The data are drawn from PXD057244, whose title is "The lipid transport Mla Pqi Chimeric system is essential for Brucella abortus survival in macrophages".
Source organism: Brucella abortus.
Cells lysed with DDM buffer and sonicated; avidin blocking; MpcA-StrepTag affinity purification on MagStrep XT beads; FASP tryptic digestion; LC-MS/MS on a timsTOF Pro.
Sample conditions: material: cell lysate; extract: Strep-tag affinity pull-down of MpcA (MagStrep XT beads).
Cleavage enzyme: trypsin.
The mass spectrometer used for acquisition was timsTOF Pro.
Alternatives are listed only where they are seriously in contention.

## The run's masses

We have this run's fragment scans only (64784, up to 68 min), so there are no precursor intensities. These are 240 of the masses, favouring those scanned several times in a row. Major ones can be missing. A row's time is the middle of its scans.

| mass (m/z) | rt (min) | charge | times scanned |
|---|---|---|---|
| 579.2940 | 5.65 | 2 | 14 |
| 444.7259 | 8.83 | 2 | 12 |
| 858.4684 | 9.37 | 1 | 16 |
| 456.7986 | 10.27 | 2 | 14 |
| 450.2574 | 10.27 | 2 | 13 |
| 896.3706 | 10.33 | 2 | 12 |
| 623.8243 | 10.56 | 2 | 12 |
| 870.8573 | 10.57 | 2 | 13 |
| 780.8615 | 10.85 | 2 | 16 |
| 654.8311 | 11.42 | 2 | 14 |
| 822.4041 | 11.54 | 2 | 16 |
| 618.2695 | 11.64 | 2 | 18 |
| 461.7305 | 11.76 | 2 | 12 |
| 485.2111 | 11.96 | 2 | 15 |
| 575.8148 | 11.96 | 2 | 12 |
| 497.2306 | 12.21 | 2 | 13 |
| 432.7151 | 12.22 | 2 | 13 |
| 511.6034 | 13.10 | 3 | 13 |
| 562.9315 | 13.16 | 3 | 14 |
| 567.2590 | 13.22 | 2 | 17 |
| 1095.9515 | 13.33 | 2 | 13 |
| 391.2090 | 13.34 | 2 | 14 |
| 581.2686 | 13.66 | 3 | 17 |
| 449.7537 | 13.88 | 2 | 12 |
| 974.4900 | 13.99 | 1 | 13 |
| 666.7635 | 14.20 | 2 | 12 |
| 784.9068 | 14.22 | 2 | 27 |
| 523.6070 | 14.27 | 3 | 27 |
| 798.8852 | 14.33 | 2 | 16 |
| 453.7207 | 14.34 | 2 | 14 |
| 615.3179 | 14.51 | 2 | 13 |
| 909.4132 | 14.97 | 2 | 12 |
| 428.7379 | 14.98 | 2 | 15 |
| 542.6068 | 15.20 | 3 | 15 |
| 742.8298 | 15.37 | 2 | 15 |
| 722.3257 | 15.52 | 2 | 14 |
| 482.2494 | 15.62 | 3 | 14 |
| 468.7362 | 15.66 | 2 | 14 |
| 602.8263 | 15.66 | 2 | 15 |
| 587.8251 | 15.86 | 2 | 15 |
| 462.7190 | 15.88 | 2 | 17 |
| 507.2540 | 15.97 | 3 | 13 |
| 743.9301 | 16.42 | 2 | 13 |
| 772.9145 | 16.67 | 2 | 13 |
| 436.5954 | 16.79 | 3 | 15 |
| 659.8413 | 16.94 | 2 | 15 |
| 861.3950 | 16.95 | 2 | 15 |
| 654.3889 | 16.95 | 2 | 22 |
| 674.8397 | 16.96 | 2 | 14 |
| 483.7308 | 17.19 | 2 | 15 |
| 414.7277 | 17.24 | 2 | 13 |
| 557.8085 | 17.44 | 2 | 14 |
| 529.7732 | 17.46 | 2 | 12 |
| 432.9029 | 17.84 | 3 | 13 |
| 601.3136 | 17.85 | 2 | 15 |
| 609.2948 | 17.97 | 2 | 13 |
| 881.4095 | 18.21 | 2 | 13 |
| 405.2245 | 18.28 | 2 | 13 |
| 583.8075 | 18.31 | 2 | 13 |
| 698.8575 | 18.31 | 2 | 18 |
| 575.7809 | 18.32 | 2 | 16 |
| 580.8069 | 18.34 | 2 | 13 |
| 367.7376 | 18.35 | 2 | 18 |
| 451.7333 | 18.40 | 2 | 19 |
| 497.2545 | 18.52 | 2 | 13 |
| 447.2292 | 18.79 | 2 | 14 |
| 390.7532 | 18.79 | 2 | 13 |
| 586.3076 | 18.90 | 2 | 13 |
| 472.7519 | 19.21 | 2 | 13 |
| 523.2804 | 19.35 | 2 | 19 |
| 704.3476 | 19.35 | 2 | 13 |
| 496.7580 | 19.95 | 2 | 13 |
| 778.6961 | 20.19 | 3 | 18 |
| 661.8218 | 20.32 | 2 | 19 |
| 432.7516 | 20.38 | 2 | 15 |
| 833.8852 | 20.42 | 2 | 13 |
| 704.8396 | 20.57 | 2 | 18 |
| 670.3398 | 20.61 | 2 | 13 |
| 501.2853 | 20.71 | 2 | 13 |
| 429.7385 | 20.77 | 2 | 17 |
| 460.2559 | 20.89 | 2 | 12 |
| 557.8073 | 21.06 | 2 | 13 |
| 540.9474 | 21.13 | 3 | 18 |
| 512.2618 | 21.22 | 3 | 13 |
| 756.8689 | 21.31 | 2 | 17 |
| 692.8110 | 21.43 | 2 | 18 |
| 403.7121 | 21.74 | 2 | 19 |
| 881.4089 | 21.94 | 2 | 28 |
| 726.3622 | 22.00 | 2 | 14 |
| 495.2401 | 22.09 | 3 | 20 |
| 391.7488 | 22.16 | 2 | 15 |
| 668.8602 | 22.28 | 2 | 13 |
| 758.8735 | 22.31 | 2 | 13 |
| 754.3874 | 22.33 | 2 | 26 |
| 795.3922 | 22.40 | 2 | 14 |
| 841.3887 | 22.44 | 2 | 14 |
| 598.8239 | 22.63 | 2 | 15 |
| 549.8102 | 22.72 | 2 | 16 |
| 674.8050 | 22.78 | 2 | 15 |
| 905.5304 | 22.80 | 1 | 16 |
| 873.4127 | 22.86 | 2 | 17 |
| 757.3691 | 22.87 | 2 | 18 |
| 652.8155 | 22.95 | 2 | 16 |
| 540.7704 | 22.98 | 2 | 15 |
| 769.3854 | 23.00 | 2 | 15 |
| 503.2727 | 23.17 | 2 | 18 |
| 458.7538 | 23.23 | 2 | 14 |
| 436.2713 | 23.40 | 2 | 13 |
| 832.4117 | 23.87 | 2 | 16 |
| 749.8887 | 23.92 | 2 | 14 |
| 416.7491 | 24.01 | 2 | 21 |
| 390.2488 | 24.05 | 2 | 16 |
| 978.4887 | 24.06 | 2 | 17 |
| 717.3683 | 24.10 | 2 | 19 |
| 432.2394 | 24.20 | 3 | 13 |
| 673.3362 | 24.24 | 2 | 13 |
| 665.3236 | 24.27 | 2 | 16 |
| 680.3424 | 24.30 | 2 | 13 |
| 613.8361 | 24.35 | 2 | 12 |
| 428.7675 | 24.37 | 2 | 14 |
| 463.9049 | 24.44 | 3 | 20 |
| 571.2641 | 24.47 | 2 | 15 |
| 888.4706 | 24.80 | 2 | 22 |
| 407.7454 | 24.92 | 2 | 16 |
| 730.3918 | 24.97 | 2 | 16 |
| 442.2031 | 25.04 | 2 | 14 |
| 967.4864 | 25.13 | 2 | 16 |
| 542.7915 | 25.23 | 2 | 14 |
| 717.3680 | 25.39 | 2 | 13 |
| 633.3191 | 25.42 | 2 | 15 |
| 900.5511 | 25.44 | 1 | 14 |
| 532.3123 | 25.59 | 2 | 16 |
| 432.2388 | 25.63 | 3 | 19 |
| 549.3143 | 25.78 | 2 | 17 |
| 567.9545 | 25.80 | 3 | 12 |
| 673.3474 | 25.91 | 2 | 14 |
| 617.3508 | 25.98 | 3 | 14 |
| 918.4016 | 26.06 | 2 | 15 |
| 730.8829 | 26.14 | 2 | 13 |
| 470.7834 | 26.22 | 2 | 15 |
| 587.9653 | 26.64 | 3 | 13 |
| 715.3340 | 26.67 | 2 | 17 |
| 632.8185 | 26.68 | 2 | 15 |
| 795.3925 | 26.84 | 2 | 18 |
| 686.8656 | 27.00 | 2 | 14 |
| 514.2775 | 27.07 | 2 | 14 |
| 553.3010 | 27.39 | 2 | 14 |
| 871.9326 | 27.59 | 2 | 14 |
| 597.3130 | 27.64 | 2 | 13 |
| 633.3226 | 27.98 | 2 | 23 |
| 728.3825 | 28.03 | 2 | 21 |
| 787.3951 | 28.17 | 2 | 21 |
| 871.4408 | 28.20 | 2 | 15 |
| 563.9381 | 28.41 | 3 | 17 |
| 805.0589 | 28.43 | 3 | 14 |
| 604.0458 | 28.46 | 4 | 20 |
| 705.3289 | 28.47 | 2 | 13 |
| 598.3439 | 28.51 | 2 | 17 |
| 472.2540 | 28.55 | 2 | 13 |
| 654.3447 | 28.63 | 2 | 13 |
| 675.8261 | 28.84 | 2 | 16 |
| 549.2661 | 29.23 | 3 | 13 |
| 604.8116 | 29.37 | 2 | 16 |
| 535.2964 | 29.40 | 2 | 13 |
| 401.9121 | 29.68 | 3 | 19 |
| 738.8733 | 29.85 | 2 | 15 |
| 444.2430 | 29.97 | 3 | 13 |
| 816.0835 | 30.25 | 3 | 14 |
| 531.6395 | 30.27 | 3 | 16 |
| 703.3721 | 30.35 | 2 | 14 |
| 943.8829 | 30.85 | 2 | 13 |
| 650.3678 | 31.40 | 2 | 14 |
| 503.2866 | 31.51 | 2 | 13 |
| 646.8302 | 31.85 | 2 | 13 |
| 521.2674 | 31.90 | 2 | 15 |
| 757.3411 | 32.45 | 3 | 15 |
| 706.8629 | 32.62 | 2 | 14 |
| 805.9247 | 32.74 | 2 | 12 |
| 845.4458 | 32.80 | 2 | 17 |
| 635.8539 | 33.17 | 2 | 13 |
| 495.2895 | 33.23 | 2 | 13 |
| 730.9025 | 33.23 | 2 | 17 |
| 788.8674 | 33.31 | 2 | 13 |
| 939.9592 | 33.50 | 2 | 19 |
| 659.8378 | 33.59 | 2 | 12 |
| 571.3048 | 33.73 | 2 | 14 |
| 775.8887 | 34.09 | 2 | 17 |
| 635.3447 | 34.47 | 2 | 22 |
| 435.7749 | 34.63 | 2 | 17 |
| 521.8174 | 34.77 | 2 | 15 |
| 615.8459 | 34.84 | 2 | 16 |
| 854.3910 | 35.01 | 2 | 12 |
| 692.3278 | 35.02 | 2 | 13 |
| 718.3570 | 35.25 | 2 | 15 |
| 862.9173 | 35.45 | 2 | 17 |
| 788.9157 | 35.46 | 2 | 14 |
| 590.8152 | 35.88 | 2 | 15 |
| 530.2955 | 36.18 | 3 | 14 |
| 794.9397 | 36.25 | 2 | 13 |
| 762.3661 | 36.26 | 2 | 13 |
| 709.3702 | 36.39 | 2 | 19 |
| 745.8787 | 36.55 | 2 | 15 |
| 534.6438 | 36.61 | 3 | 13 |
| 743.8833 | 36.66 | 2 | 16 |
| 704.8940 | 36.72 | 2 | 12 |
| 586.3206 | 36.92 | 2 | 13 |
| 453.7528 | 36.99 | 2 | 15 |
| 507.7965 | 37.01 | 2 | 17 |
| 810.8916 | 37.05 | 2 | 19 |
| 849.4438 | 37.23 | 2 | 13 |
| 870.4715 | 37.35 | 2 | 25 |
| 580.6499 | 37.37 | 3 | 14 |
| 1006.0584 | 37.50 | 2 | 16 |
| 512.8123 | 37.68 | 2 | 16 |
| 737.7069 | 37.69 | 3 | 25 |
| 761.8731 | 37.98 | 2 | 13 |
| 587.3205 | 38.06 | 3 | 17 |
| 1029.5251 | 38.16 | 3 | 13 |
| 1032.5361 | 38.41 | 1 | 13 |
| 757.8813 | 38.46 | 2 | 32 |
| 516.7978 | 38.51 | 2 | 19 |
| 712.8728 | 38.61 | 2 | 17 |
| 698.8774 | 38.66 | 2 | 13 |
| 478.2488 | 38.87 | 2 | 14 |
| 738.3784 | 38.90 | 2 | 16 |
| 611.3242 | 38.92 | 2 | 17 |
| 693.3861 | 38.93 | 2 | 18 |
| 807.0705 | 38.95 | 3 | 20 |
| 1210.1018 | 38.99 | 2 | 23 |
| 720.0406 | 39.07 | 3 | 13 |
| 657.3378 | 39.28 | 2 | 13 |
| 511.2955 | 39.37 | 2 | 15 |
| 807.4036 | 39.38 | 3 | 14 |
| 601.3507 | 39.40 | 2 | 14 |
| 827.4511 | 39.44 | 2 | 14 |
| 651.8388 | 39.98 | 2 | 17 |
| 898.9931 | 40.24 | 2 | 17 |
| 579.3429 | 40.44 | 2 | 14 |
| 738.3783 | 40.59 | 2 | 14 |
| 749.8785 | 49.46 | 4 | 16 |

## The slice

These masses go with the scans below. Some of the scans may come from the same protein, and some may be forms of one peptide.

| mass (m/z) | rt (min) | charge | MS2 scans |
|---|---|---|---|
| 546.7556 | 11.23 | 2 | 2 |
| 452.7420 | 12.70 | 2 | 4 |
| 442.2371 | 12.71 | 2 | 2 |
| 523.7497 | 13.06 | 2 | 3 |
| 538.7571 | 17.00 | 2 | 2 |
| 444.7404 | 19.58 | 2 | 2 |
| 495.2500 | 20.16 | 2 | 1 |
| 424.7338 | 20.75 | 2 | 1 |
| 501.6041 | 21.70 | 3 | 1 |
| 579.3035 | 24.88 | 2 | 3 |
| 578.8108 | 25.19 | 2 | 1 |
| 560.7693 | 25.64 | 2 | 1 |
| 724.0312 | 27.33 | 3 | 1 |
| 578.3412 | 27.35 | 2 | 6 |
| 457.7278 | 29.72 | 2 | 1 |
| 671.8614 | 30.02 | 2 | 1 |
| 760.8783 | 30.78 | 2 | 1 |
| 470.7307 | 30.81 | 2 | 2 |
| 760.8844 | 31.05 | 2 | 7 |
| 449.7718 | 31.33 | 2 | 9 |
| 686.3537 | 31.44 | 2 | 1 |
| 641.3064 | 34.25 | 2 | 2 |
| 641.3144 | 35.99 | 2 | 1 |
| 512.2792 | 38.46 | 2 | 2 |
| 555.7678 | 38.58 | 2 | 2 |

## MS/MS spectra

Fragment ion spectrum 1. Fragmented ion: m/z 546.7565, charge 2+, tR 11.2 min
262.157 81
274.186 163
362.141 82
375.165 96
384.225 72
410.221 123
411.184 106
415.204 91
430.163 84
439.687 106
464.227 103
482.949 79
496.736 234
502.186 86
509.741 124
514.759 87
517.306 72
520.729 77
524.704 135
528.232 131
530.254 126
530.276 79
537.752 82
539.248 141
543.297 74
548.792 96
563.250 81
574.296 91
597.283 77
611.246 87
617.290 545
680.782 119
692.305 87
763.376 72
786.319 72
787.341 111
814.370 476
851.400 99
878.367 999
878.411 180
Assignment: TLGGM[Oxidation]SPEER
Estimated confidence: highly likely, 90%
Alternative assignments: none
Protein: Phenylalanine--tRNA ligase alpha subunit (pheS, Q57AE0)
Fragment ions: 878.367 -> y8; 617.290 -> y5; 814.370 -> y8-CH4SO; 530.254 -> y4; 439.687 -> y8++; 537.752 -> parent-H2O++; 563.250 -> b6

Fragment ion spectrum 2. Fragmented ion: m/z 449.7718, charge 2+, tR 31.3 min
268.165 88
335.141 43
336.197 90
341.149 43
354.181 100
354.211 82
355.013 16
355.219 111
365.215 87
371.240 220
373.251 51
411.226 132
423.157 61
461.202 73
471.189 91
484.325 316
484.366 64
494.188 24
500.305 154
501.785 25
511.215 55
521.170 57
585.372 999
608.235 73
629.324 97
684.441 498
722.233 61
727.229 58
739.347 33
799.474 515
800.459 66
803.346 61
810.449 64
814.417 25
Assignment: VDVTLPVR
Estimated confidence: almost certain, 99%
Alternative assignments: none
Protein: Phenylalanine--tRNA ligase alpha subunit (pheS, Q57AE0)
Fragment ions: 585.372 -> y5; 799.474 -> y7; 684.441 -> y6; 484.325 -> y4; 371.240 -> y3; 354.211 -> y3-NH3

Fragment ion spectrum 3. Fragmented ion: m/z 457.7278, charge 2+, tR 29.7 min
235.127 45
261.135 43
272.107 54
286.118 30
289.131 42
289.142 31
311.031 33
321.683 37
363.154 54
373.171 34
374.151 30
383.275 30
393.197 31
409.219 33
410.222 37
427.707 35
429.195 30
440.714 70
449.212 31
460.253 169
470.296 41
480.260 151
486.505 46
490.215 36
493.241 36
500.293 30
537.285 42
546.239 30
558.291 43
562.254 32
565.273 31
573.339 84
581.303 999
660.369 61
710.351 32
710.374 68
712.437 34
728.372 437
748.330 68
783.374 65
Assignment: WFTAAYR
Estimated confidence: almost certain, 99%
Alternative assignments: none
Protein: PcaL, 3-oxoadipate enol-lactone hydrolase (pcaL, Q578D5)
Fragment ions: 581.303 -> y5; 728.372 -> y6; 480.260 -> y4; 409.219 -> y3; 710.351 -> y6-H2O; 449.212 -> parent-NH3++

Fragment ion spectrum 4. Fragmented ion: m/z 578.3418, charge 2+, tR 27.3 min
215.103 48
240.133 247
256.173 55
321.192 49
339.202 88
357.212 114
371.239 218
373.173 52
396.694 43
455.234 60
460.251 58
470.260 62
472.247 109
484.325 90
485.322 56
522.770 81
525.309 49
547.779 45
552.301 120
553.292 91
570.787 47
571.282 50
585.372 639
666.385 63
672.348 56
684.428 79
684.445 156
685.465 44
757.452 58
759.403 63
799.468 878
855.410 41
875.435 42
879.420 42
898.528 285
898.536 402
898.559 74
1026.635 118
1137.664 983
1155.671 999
Relative to scan 2, this peptide measures about 257.14 Da heavier. Recurring here: scan 2's y3, y4, y5, y6 and y7.
Assignment: EKVDVTLPVR
Estimated confidence: almost certain, 99%
Alternative assignments: none
Protein: Phenylalanine--tRNA ligase alpha subunit (pheS, Q57AE0)
Fragment ions: 1155.671 -> parent; 799.468 -> y7; 585.372 -> y5; 898.536 -> y8; 240.133 -> b2-H2O; 371.239 -> y3; 684.445 -> y6; 1026.635 -> y9; 357.212 -> b3; 472.247 -> b4; 553.292 -> b5-H2O; 484.325 -> y4; 339.202 -> b3-H2O; 672.348 -> b6; 215.103 -> internal VD

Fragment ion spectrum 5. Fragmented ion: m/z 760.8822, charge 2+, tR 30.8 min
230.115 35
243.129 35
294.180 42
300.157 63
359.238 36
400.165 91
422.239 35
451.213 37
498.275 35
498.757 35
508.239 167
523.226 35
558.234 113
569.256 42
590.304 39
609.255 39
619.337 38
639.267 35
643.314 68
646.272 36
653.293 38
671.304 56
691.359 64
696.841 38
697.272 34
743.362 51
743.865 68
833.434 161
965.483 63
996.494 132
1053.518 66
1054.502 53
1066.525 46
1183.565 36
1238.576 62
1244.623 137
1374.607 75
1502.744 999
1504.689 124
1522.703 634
Assignment: QPLEGYAATC[Carbamidomethyl]AALR
Estimated confidence: almost certain, 99%
Alternative assignments: none
Protein: PcaL, 3-oxoadipate enol-lactone hydrolase (pcaL, Q578D5)
Fragment ions: 508.239 -> b5-NH3; 833.434 -> y8; 996.494 -> y9; 1053.518 -> y10; 691.359 -> y6; 300.157 -> internal LEG; 671.304 -> b6-NH3; 590.304 -> y5; 696.841 -> y13++; 451.213 -> b4-NH3; 359.238 -> y3; 498.757 -> y9++
Further peaks fit a co-eluting peptide: FHDGTPFDC[Carbamidomethyl]SIVK/2 at m/z 761.85, with 400.165 -> b3; 558.234 -> b5; 965.483 -> y8; 1066.525 -> y9; 1238.576 -> y11

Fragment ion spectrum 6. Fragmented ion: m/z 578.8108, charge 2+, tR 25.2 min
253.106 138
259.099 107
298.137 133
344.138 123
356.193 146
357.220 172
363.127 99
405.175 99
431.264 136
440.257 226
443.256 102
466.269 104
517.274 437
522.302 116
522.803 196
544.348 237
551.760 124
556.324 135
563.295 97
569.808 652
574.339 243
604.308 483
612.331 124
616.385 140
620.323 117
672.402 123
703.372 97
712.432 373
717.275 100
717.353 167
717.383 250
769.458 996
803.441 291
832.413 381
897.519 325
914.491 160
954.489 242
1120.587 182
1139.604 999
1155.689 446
Assignment: QMQGPAINGLK
Estimated confidence: almost certain, 99%
Alternative assignments: none
Protein: Phenylalanine--tRNA ligase alpha subunit (pheS, Q57AE0)
Fragment ions: 769.458 -> y8; 569.808 -> parent-H2O++; 712.432 -> y7; 897.519 -> y9; 544.348 -> y5; 356.193 -> internal AING; 431.264 -> y4

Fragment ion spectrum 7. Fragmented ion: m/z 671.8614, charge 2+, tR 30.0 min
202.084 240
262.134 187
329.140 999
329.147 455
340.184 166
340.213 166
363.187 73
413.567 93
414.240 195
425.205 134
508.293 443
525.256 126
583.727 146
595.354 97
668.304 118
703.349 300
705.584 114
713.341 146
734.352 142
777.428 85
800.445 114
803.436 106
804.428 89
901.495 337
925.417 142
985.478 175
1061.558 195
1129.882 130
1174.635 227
Assignment: VNDIVVHYDLR
Estimated confidence: highly likely, 90%
Alternative assignments: none
Protein: PcaL, 3-oxoadipate enol-lactone hydrolase (pcaL, Q578D5)
Fragment ions: 329.147 -> b3; 901.495 -> y7; 703.349 -> y5; 425.205 -> b4-NH3; 777.428 -> b7

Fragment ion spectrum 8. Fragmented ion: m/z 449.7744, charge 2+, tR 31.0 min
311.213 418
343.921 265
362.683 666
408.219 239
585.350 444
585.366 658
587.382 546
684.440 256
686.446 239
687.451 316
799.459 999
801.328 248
Same precursor as scan 2 and at about the same time. Recurring here: that scan's y5, y6 and y7.
Assignment: VDVTLPVR
Estimated confidence: highly likely, 90%
Alternative assignments: none
Protein: Phenylalanine--tRNA ligase alpha subunit (pheS, Q57AE0)
Fragment ions: 799.459 -> y7; 585.366 -> y5; 684.440 -> y6

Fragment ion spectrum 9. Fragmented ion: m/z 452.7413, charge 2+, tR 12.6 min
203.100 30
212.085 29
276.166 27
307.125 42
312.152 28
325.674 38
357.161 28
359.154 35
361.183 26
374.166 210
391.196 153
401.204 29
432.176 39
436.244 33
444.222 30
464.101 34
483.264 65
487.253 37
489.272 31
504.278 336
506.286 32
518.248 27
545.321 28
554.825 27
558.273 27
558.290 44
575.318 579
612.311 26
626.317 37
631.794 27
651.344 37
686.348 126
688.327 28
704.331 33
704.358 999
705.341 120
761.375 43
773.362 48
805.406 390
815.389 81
Assignment: VTEALSER
Estimated confidence: almost certain, 99%
Alternative assignments: none
Protein: Phenylalanine--tRNA ligase alpha subunit (pheS, Q57AE0)
Fragment ions: 704.358 -> y6; 575.318 -> y5; 805.406 -> y7; 504.278 -> y4; 374.166 -> y3-NH3; 391.196 -> y3; 686.348 -> y6-H2O; 558.290 -> y5-NH3; 487.253 -> y4-NH3; 401.204 -> b4; 312.152 -> b3-H2O

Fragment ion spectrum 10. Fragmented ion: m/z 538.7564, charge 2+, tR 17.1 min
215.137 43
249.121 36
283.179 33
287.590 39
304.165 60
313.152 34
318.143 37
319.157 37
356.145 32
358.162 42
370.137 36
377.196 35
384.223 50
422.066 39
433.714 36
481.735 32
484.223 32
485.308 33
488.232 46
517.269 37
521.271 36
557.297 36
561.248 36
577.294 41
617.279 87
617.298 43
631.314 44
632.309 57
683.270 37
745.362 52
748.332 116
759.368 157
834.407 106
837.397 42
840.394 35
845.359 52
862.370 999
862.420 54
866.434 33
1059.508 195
Assignment: TLGGMSPEER
Estimated confidence: almost certain, 99%
Alternative assignments: none
Protein: Phenylalanine--tRNA ligase alpha subunit (pheS, Q57AE0)
Fragment ions: 862.370 -> y8; 748.332 -> y6; 304.165 -> y2; 845.359 -> y8-NH3; 488.232 -> y9++; 215.137 -> b2; 617.298 -> y5; 356.145 -> internal PEE

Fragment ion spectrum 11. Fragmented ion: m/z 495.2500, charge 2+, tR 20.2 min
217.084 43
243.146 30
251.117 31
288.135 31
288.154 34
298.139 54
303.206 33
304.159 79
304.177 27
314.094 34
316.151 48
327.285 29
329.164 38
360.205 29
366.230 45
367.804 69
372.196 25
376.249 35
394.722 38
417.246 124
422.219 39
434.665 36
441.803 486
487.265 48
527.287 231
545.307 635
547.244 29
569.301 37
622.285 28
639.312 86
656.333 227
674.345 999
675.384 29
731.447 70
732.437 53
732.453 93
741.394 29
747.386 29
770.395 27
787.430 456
Assignment: SDLEQLER
Estimated confidence: almost certain, 99%
Alternative assignments: none
Protein: Phenylalanine--tRNA ligase alpha subunit (pheS, Q57AE0)
Fragment ions: 674.345 -> y5; 545.307 -> y4; 787.430 -> y6; 527.287 -> y4-H2O; 656.333 -> y5-H2O; 417.246 -> y3; 304.159 -> y2; 298.139 -> b3-H2O; 316.151 -> b3; 329.164 -> y5-NH3++; 288.154 -> a3; 770.395 -> y6-NH3

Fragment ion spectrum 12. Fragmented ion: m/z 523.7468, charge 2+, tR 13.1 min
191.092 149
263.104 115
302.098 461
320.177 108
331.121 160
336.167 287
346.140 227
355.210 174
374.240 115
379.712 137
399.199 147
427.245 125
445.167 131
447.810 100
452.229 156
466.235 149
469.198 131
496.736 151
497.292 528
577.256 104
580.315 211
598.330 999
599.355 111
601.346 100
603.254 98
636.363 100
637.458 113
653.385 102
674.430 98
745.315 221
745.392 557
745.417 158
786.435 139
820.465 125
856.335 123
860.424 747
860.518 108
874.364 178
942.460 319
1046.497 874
Assignment: DADFTAAAHK
Estimated confidence: almost certain, 99%
Alternative assignments: none
Protein: PcaL, 3-oxoadipate enol-lactone hydrolase (pcaL, Q578D5)
Fragment ions: 598.330 -> y6; 860.424 -> y8; 745.392 -> y7; 302.098 -> b3; 745.315 -> b8-H2O; 580.315 -> y6-H2O; 355.210 -> y3; 466.235 -> y9++; 263.104 -> internal DF

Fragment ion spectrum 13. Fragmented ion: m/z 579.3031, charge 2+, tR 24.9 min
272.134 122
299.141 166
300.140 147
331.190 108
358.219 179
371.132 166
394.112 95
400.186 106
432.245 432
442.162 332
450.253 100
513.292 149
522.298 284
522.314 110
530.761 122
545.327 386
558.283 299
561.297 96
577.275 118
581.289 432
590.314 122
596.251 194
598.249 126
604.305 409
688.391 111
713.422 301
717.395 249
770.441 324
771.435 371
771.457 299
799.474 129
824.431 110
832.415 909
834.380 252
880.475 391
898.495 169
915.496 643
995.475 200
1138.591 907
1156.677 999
Relative to scan 6, this peptide measures about 0.98 Da heavier. Shifted by that mass: that scan's y4 to 432.245, y5 to 545.327, y7 to 713.422, y8 to 770.441, y9 to 898.495.
Assignment: QMQGPAIN[Deamidated]GLK
Estimated confidence: more likely than not, 75%
Alternative assignments: none
Protein: Phenylalanine--tRNA ligase alpha subunit (pheS, Q57AE0), if the peptide is right
Fragment ions: 432.245 -> y4; 545.327 -> y5; 770.441 -> y8; 713.422 -> y7; 596.251 -> b6-NH3; 898.495 -> y9; 371.132 -> b3-NH3

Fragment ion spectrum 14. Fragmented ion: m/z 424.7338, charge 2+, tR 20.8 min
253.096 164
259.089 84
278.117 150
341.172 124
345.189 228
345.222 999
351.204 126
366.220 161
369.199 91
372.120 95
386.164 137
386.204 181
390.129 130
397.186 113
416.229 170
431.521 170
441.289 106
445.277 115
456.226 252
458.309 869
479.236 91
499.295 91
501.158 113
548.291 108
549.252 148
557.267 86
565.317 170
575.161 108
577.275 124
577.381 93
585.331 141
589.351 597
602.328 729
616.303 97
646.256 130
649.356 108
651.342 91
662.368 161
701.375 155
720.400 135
Assignment: not identified

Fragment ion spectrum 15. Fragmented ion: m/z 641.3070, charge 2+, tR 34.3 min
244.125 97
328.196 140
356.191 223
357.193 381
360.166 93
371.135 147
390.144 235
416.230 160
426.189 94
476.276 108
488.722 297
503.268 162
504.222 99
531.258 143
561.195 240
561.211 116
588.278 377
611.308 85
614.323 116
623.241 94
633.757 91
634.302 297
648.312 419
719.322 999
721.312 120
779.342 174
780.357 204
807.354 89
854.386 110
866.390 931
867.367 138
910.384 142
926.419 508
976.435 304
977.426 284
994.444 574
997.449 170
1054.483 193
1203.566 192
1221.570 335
Assignment: unassigned

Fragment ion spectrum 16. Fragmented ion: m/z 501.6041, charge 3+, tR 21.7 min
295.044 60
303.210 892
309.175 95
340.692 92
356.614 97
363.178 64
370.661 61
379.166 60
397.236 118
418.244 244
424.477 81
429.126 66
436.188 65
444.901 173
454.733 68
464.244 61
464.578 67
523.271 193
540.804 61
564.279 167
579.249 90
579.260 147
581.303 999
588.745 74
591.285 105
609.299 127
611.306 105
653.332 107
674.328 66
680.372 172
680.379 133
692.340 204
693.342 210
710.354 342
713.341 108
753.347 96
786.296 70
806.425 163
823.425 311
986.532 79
Assignment: LGHDVSTLVYDKR
Estimated confidence: almost certain, 99%
Alternative assignments: none
Protein: PcaL, 3-oxoadipate enol-lactone hydrolase (pcaL, Q578D5)
Fragment ions: 581.303 -> y4; 303.210 -> y2; 710.354 -> b7; 823.425 -> b8; 418.244 -> y3; 692.340 -> b7-H2O; 444.901 -> y11+++; 680.372 -> y5; 564.279 -> y4-NH3; 609.299 -> b6; 397.236 -> y6++; 591.285 -> b6-H2O; 340.692 -> y5++; 540.804 -> y9++

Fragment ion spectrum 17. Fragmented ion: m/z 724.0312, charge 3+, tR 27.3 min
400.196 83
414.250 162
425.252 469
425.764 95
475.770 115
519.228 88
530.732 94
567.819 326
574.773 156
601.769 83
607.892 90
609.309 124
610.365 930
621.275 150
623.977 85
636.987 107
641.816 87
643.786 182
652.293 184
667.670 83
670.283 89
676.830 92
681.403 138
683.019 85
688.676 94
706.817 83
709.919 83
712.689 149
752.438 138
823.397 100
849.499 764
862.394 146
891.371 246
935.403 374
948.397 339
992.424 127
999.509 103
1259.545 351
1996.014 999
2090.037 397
Assignment: unknown

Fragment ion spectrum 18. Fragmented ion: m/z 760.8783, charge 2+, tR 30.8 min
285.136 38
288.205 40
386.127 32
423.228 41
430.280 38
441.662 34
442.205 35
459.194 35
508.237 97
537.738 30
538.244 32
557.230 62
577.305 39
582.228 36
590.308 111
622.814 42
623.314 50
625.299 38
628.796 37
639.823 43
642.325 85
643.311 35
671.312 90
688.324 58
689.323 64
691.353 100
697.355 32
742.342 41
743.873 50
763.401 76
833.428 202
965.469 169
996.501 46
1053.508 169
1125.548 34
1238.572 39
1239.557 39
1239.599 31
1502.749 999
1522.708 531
The same precursor as scan 5 and at about the same time. Shared peaks include that scan's y5, y6, y8, y9 and y10.
Assignment: QPLEGYAATC[Carbamidomethyl]AALR
Estimated confidence: almost certain, 99%
Alternative assignments: none
Protein: PcaL, 3-oxoadipate enol-lactone hydrolase (pcaL, Q578D5)
Fragment ions: 833.428 -> y8; 1053.508 -> y10; 590.308 -> y5; 691.353 -> y6; 508.237 -> b5-NH3; 671.312 -> b6-NH3; 688.324 -> b6; 996.501 -> y9; 639.823 -> y12-NH3++; 742.342 -> b7-NH3; 288.205 -> y2; 430.280 -> y4

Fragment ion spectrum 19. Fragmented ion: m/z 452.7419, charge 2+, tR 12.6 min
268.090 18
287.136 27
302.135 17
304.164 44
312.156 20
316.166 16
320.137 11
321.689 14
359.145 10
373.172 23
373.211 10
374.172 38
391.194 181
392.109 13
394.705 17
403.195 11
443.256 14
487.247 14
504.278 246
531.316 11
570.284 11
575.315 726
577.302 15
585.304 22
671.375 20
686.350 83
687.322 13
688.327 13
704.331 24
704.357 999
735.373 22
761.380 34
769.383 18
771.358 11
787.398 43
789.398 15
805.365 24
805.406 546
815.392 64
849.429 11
The same precursor as scan 9 and at about the same time. Recurring here: that scan's y3, y4, y5, y6 and y7.
Assignment: VTEALSER
Estimated confidence: almost certain, 99%
Alternative assignments: none
Protein: Phenylalanine--tRNA ligase alpha subunit (pheS, Q57AE0)
Fragment ions: 704.357 -> y6; 575.315 -> y5; 805.406 -> y7; 504.278 -> y4; 391.194 -> y3; 686.350 -> y6-H2O; 304.164 -> y2; 787.398 -> y7-H2O; 374.172 -> y3-NH3; 287.136 -> y2-NH3; 312.156 -> b3-H2O; 302.135 -> internal TEA; 487.247 -> y4-NH3

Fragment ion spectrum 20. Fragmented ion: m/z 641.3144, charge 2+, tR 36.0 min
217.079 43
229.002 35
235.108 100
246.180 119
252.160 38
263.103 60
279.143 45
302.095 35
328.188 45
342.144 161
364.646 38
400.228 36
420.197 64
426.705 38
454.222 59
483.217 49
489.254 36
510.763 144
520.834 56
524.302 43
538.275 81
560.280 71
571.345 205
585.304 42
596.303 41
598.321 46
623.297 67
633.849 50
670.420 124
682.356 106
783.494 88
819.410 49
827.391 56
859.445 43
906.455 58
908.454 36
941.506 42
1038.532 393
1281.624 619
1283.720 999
Assignment: DFLSHNLLHGE
Estimated confidence: highly likely, 90%
Alternative assignments: none
Protein: PcaL, 3-oxoadipate enol-lactone hydrolase (pcaL, Q578D5)
Fragment ions: 1281.624 -> parent; 342.144 -> y3; 682.356 -> y6; 235.108 -> a2; 263.103 -> b2; 906.455 -> y8; 827.391 -> b7; 819.410 -> y7

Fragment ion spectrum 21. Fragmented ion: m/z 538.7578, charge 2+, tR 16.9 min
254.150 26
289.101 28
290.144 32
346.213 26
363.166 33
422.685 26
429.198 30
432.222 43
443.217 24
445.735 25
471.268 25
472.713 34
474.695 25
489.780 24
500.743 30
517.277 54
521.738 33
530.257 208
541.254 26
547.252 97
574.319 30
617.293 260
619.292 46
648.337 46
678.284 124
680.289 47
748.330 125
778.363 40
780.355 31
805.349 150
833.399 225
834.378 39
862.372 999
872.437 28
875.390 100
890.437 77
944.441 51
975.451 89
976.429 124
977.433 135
Same precursor as scan 10 and at about the same time. The peaks in common include that scan's y5, y6 and y8.
Assignment: TLGGMSPEER
Estimated confidence: almost certain, 99%
Alternative assignments: none
Protein: Phenylalanine--tRNA ligase alpha subunit (pheS, Q57AE0)
Fragment ions: 862.372 -> y8; 617.293 -> y5; 530.257 -> y4; 805.349 -> y7; 748.330 -> y6; 547.252 -> b6; 975.451 -> y9; 422.685 -> y8-H2O++; 254.150 -> b3-H2O

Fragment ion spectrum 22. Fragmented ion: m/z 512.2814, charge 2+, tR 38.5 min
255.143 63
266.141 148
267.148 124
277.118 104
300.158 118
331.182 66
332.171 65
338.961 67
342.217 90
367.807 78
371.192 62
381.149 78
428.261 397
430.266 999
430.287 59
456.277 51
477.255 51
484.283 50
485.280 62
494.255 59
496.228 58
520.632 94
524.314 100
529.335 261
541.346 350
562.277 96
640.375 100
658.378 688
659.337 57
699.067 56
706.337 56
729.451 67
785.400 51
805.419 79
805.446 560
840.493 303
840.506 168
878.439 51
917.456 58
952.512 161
Assignment: AFFEVPSVK
Estimated confidence: almost certain, 99%
Alternative assignments: none
Protein: Phenylalanine--tRNA ligase alpha subunit (pheS, Q57AE0)
Fragment ions: 430.266 -> y4; 658.378 -> y6; 805.446 -> y7; 529.335 -> y5; 952.512 -> y8; 277.118 -> internal FE
Further peaks fit a co-eluting peptide: AIDALIPVGR/2 at m/z 512.81, with 300.158 -> b3; 371.192 -> b4; 428.261 -> y4; 541.346 -> y5; 840.493 -> y8

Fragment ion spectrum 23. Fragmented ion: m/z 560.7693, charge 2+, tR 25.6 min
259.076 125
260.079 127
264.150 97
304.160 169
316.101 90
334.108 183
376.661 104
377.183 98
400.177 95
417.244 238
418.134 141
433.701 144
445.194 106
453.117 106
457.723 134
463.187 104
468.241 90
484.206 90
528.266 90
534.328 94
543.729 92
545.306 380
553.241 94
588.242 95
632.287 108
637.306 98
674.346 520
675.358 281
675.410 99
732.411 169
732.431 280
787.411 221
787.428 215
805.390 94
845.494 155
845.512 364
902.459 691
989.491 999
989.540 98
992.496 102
Compared with scan 11, this peptide measures about 131.04 Da heavier. Recurring here: scan 11's y2, y3, y4, y5 and y6.
Assignment: MSDLEQLER
Estimated confidence: almost certain, 99%
Alternative assignments: none
Protein: Phenylalanine--tRNA ligase alpha subunit (pheS, Q57AE0)
Fragment ions: 989.491 -> y8; 902.459 -> y7; 674.346 -> y5; 545.306 -> y4; 417.244 -> y3; 787.428 -> y6; 334.108 -> b3; 304.160 -> y2; 445.194 -> internal SDLE; 264.150 -> y4-H2O++; 316.101 -> b3-H2O

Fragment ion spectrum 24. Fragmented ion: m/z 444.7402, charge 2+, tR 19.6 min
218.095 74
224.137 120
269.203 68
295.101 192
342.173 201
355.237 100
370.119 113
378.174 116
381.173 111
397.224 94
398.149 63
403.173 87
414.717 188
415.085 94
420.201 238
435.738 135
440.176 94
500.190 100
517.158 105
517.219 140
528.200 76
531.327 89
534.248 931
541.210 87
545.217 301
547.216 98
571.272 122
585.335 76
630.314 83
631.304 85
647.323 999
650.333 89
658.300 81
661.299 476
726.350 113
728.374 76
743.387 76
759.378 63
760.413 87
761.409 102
Assignment: unassigned

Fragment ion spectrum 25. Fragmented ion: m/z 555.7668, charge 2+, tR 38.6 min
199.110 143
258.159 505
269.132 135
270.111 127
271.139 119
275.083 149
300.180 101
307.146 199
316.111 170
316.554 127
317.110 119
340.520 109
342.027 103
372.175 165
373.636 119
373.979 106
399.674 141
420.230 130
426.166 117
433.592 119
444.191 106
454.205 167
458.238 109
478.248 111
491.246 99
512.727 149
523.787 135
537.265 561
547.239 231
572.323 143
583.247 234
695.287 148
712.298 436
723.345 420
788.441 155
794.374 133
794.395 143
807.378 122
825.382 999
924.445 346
Assignment: WVLEEFC[Carbamidomethyl]K
Estimated confidence: almost certain, 99%
Alternative assignments: none
Protein: Phenylalanine--tRNA ligase alpha subunit (pheS, Q57AE0)
Fragment ions: 825.382 -> y6; 258.159 -> a2; 712.298 -> y5; 924.445 -> y7; 583.247 -> y4; 307.146 -> y2; 454.205 -> y3; 372.175 -> internal LEE; 807.378 -> y6-H2O

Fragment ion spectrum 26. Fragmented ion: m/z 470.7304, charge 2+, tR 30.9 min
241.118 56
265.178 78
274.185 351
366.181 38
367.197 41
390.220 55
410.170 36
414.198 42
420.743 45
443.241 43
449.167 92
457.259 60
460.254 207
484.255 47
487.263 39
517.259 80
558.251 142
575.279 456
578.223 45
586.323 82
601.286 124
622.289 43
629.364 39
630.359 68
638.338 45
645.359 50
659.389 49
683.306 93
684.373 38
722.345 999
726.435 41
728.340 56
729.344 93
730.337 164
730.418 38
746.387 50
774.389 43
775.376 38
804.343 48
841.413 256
Assignment: AFFDADVR
Estimated confidence: almost certain, 99%
Alternative assignments: none
Protein: Phenylalanine--tRNA ligase alpha subunit (pheS, Q57AE0)
Fragment ions: 722.345 -> y6; 575.279 -> y5; 274.185 -> y2; 460.254 -> y4; 558.251 -> y5-NH3; 449.167 -> internal FDAD; 366.181 -> b3; 410.170 -> internal FFD

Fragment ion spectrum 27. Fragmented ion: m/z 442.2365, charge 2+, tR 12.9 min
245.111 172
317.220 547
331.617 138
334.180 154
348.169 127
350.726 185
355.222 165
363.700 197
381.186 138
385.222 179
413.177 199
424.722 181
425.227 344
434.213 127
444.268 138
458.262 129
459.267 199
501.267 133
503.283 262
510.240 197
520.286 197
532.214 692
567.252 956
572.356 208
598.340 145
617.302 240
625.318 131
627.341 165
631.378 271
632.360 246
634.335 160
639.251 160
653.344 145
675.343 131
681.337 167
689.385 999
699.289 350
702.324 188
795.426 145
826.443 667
Assignment: GHGLSDIGK
Estimated confidence: almost certain, 98%
Alternative assignments: none
Protein: PcaL, 3-oxoadipate enol-lactone hydrolase (pcaL, Q578D5)
Fragment ions: 689.385 -> y7; 567.252 -> b6; 826.443 -> y8; 317.220 -> y3; 632.360 -> y6; 501.267 -> y5-H2O; 434.213 -> b5-H2O

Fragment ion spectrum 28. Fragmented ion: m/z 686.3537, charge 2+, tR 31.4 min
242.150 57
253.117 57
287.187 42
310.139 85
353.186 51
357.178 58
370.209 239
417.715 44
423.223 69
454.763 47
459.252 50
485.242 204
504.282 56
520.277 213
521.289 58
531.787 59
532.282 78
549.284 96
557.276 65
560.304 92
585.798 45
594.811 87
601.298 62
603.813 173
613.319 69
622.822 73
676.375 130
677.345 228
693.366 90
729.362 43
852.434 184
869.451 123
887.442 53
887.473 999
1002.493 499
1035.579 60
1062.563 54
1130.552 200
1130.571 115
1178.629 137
Assignment: unassigned

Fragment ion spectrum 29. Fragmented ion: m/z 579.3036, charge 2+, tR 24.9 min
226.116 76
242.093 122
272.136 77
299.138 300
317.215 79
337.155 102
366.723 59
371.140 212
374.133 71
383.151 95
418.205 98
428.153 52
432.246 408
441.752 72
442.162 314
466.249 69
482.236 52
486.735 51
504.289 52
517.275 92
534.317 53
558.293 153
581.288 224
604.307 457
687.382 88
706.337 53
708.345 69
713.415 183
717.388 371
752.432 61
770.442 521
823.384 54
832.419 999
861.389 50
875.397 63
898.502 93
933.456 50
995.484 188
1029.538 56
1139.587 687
Compared with scan 6, the neutral mass is about 0.99 Da heavier. Moved by the same mass: that scan's y4 to 432.246, y7 to 713.415, y8 to 770.442, y9 to 898.502.
Assignment: QMQGPAIN[Deamidated]GLK
Estimated confidence: almost certain, 98%
Alternative assignments: none
Protein: Phenylalanine--tRNA ligase alpha subunit (pheS, Q57AE0)
Fragment ions: 770.442 -> y8; 432.246 -> y4; 371.140 -> b3-NH3; 713.415 -> y7; 242.093 -> b2-H2O; 898.502 -> y9; 317.215 -> y3; 226.116 -> internal GPA; 708.345 -> b7-H2O; 1029.538 -> y10; 823.384 -> b8-H2O; 428.153 -> b4-NH3

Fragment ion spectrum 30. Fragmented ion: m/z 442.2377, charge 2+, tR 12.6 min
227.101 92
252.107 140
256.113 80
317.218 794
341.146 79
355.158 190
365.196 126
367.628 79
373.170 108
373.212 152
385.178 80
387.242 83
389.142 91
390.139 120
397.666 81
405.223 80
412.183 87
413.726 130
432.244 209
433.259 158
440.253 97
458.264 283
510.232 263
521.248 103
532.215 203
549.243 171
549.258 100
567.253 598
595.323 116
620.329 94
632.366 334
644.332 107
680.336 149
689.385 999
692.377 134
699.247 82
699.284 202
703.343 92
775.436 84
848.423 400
The same precursor as scan 27 and at about the same time. The peaks in common include scan 27's b6, y3, y6 and y7.
Assignment: GHGLSDIGK
Estimated confidence: almost certain, 99%
Alternative assignments: none
Protein: PcaL, 3-oxoadipate enol-lactone hydrolase (pcaL, Q578D5)
Fragment ions: 689.385 -> y7; 317.218 -> y3; 567.253 -> b6; 632.366 -> y6; 432.244 -> y4; 549.243 -> b6-H2O; 680.336 -> b7; 252.107 -> b3; 413.726 -> y8++; 365.196 -> b4; 373.170 -> internal GLSD

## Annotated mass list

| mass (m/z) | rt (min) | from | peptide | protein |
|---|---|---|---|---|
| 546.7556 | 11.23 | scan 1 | TLGGM[Oxidation]SPEER | pheS |
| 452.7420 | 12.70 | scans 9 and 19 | VTEALSER | pheS |
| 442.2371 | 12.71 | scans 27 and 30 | GHGLSDIGK | pcaL |
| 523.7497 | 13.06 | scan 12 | DADFTAAAHK | pcaL |
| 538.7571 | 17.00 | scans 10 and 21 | TLGGMSPEER | pheS |
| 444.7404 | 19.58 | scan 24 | unassigned | - |
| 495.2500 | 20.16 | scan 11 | SDLEQLER | pheS |
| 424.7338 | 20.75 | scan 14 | unassigned | - |
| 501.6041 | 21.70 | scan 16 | LGHDVSTLVYDKR | pcaL |
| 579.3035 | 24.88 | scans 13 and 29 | QMQGPAIN[Deamidated]GLK | pheS |
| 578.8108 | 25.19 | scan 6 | QMQGPAINGLK | pheS |
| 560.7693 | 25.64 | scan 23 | MSDLEQLER | pheS |
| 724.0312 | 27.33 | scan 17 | unassigned | - |
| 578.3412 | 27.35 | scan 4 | EKVDVTLPVR | pheS |
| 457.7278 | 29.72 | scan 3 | WFTAAYR | pcaL |
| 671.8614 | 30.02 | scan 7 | VNDIVVHYDLR | pcaL |
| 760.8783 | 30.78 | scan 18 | QPLEGYAATC[Carbamidomethyl]AALR | pcaL |
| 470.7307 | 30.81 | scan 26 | AFFDADVR | pheS |
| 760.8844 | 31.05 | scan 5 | QPLEGYAATC[Carbamidomethyl]AALR | pcaL |
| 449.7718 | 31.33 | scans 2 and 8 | VDVTLPVR | pheS |
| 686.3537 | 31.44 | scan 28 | unassigned | - |
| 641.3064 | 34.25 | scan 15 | unassigned | - |
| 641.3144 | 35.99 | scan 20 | DFLSHNLLHGE | pcaL |
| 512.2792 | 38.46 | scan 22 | AFFEVPSVK | pheS |
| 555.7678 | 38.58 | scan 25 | WVLEEFC[Carbamidomethyl]K | pheS |

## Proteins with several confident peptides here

- Scans 1, 2, 4, 6, 8, 9, 10, 11, 19, 21, 22, 23, 25, 26 and 29: 10 peptides of Phenylalanine--tRNA ligase alpha subunit (pheS, Q57AE0). These scans cover residues 1-9, 44-64, 67-74, 90-99, 241-257 and 341-348 of its 369 residues. Scan 13 may belong here too.
- Scans 3, 5, 7, 12, 16, 18, 20, 27 and 30: 7 peptides of PcaL, 3-oxoadipate enol-lactone hydrolase (pcaL, Q578D5). These scans cover residues 6-16, 45-66, 154-160, 177-200 and 257-267 of its 267 residues.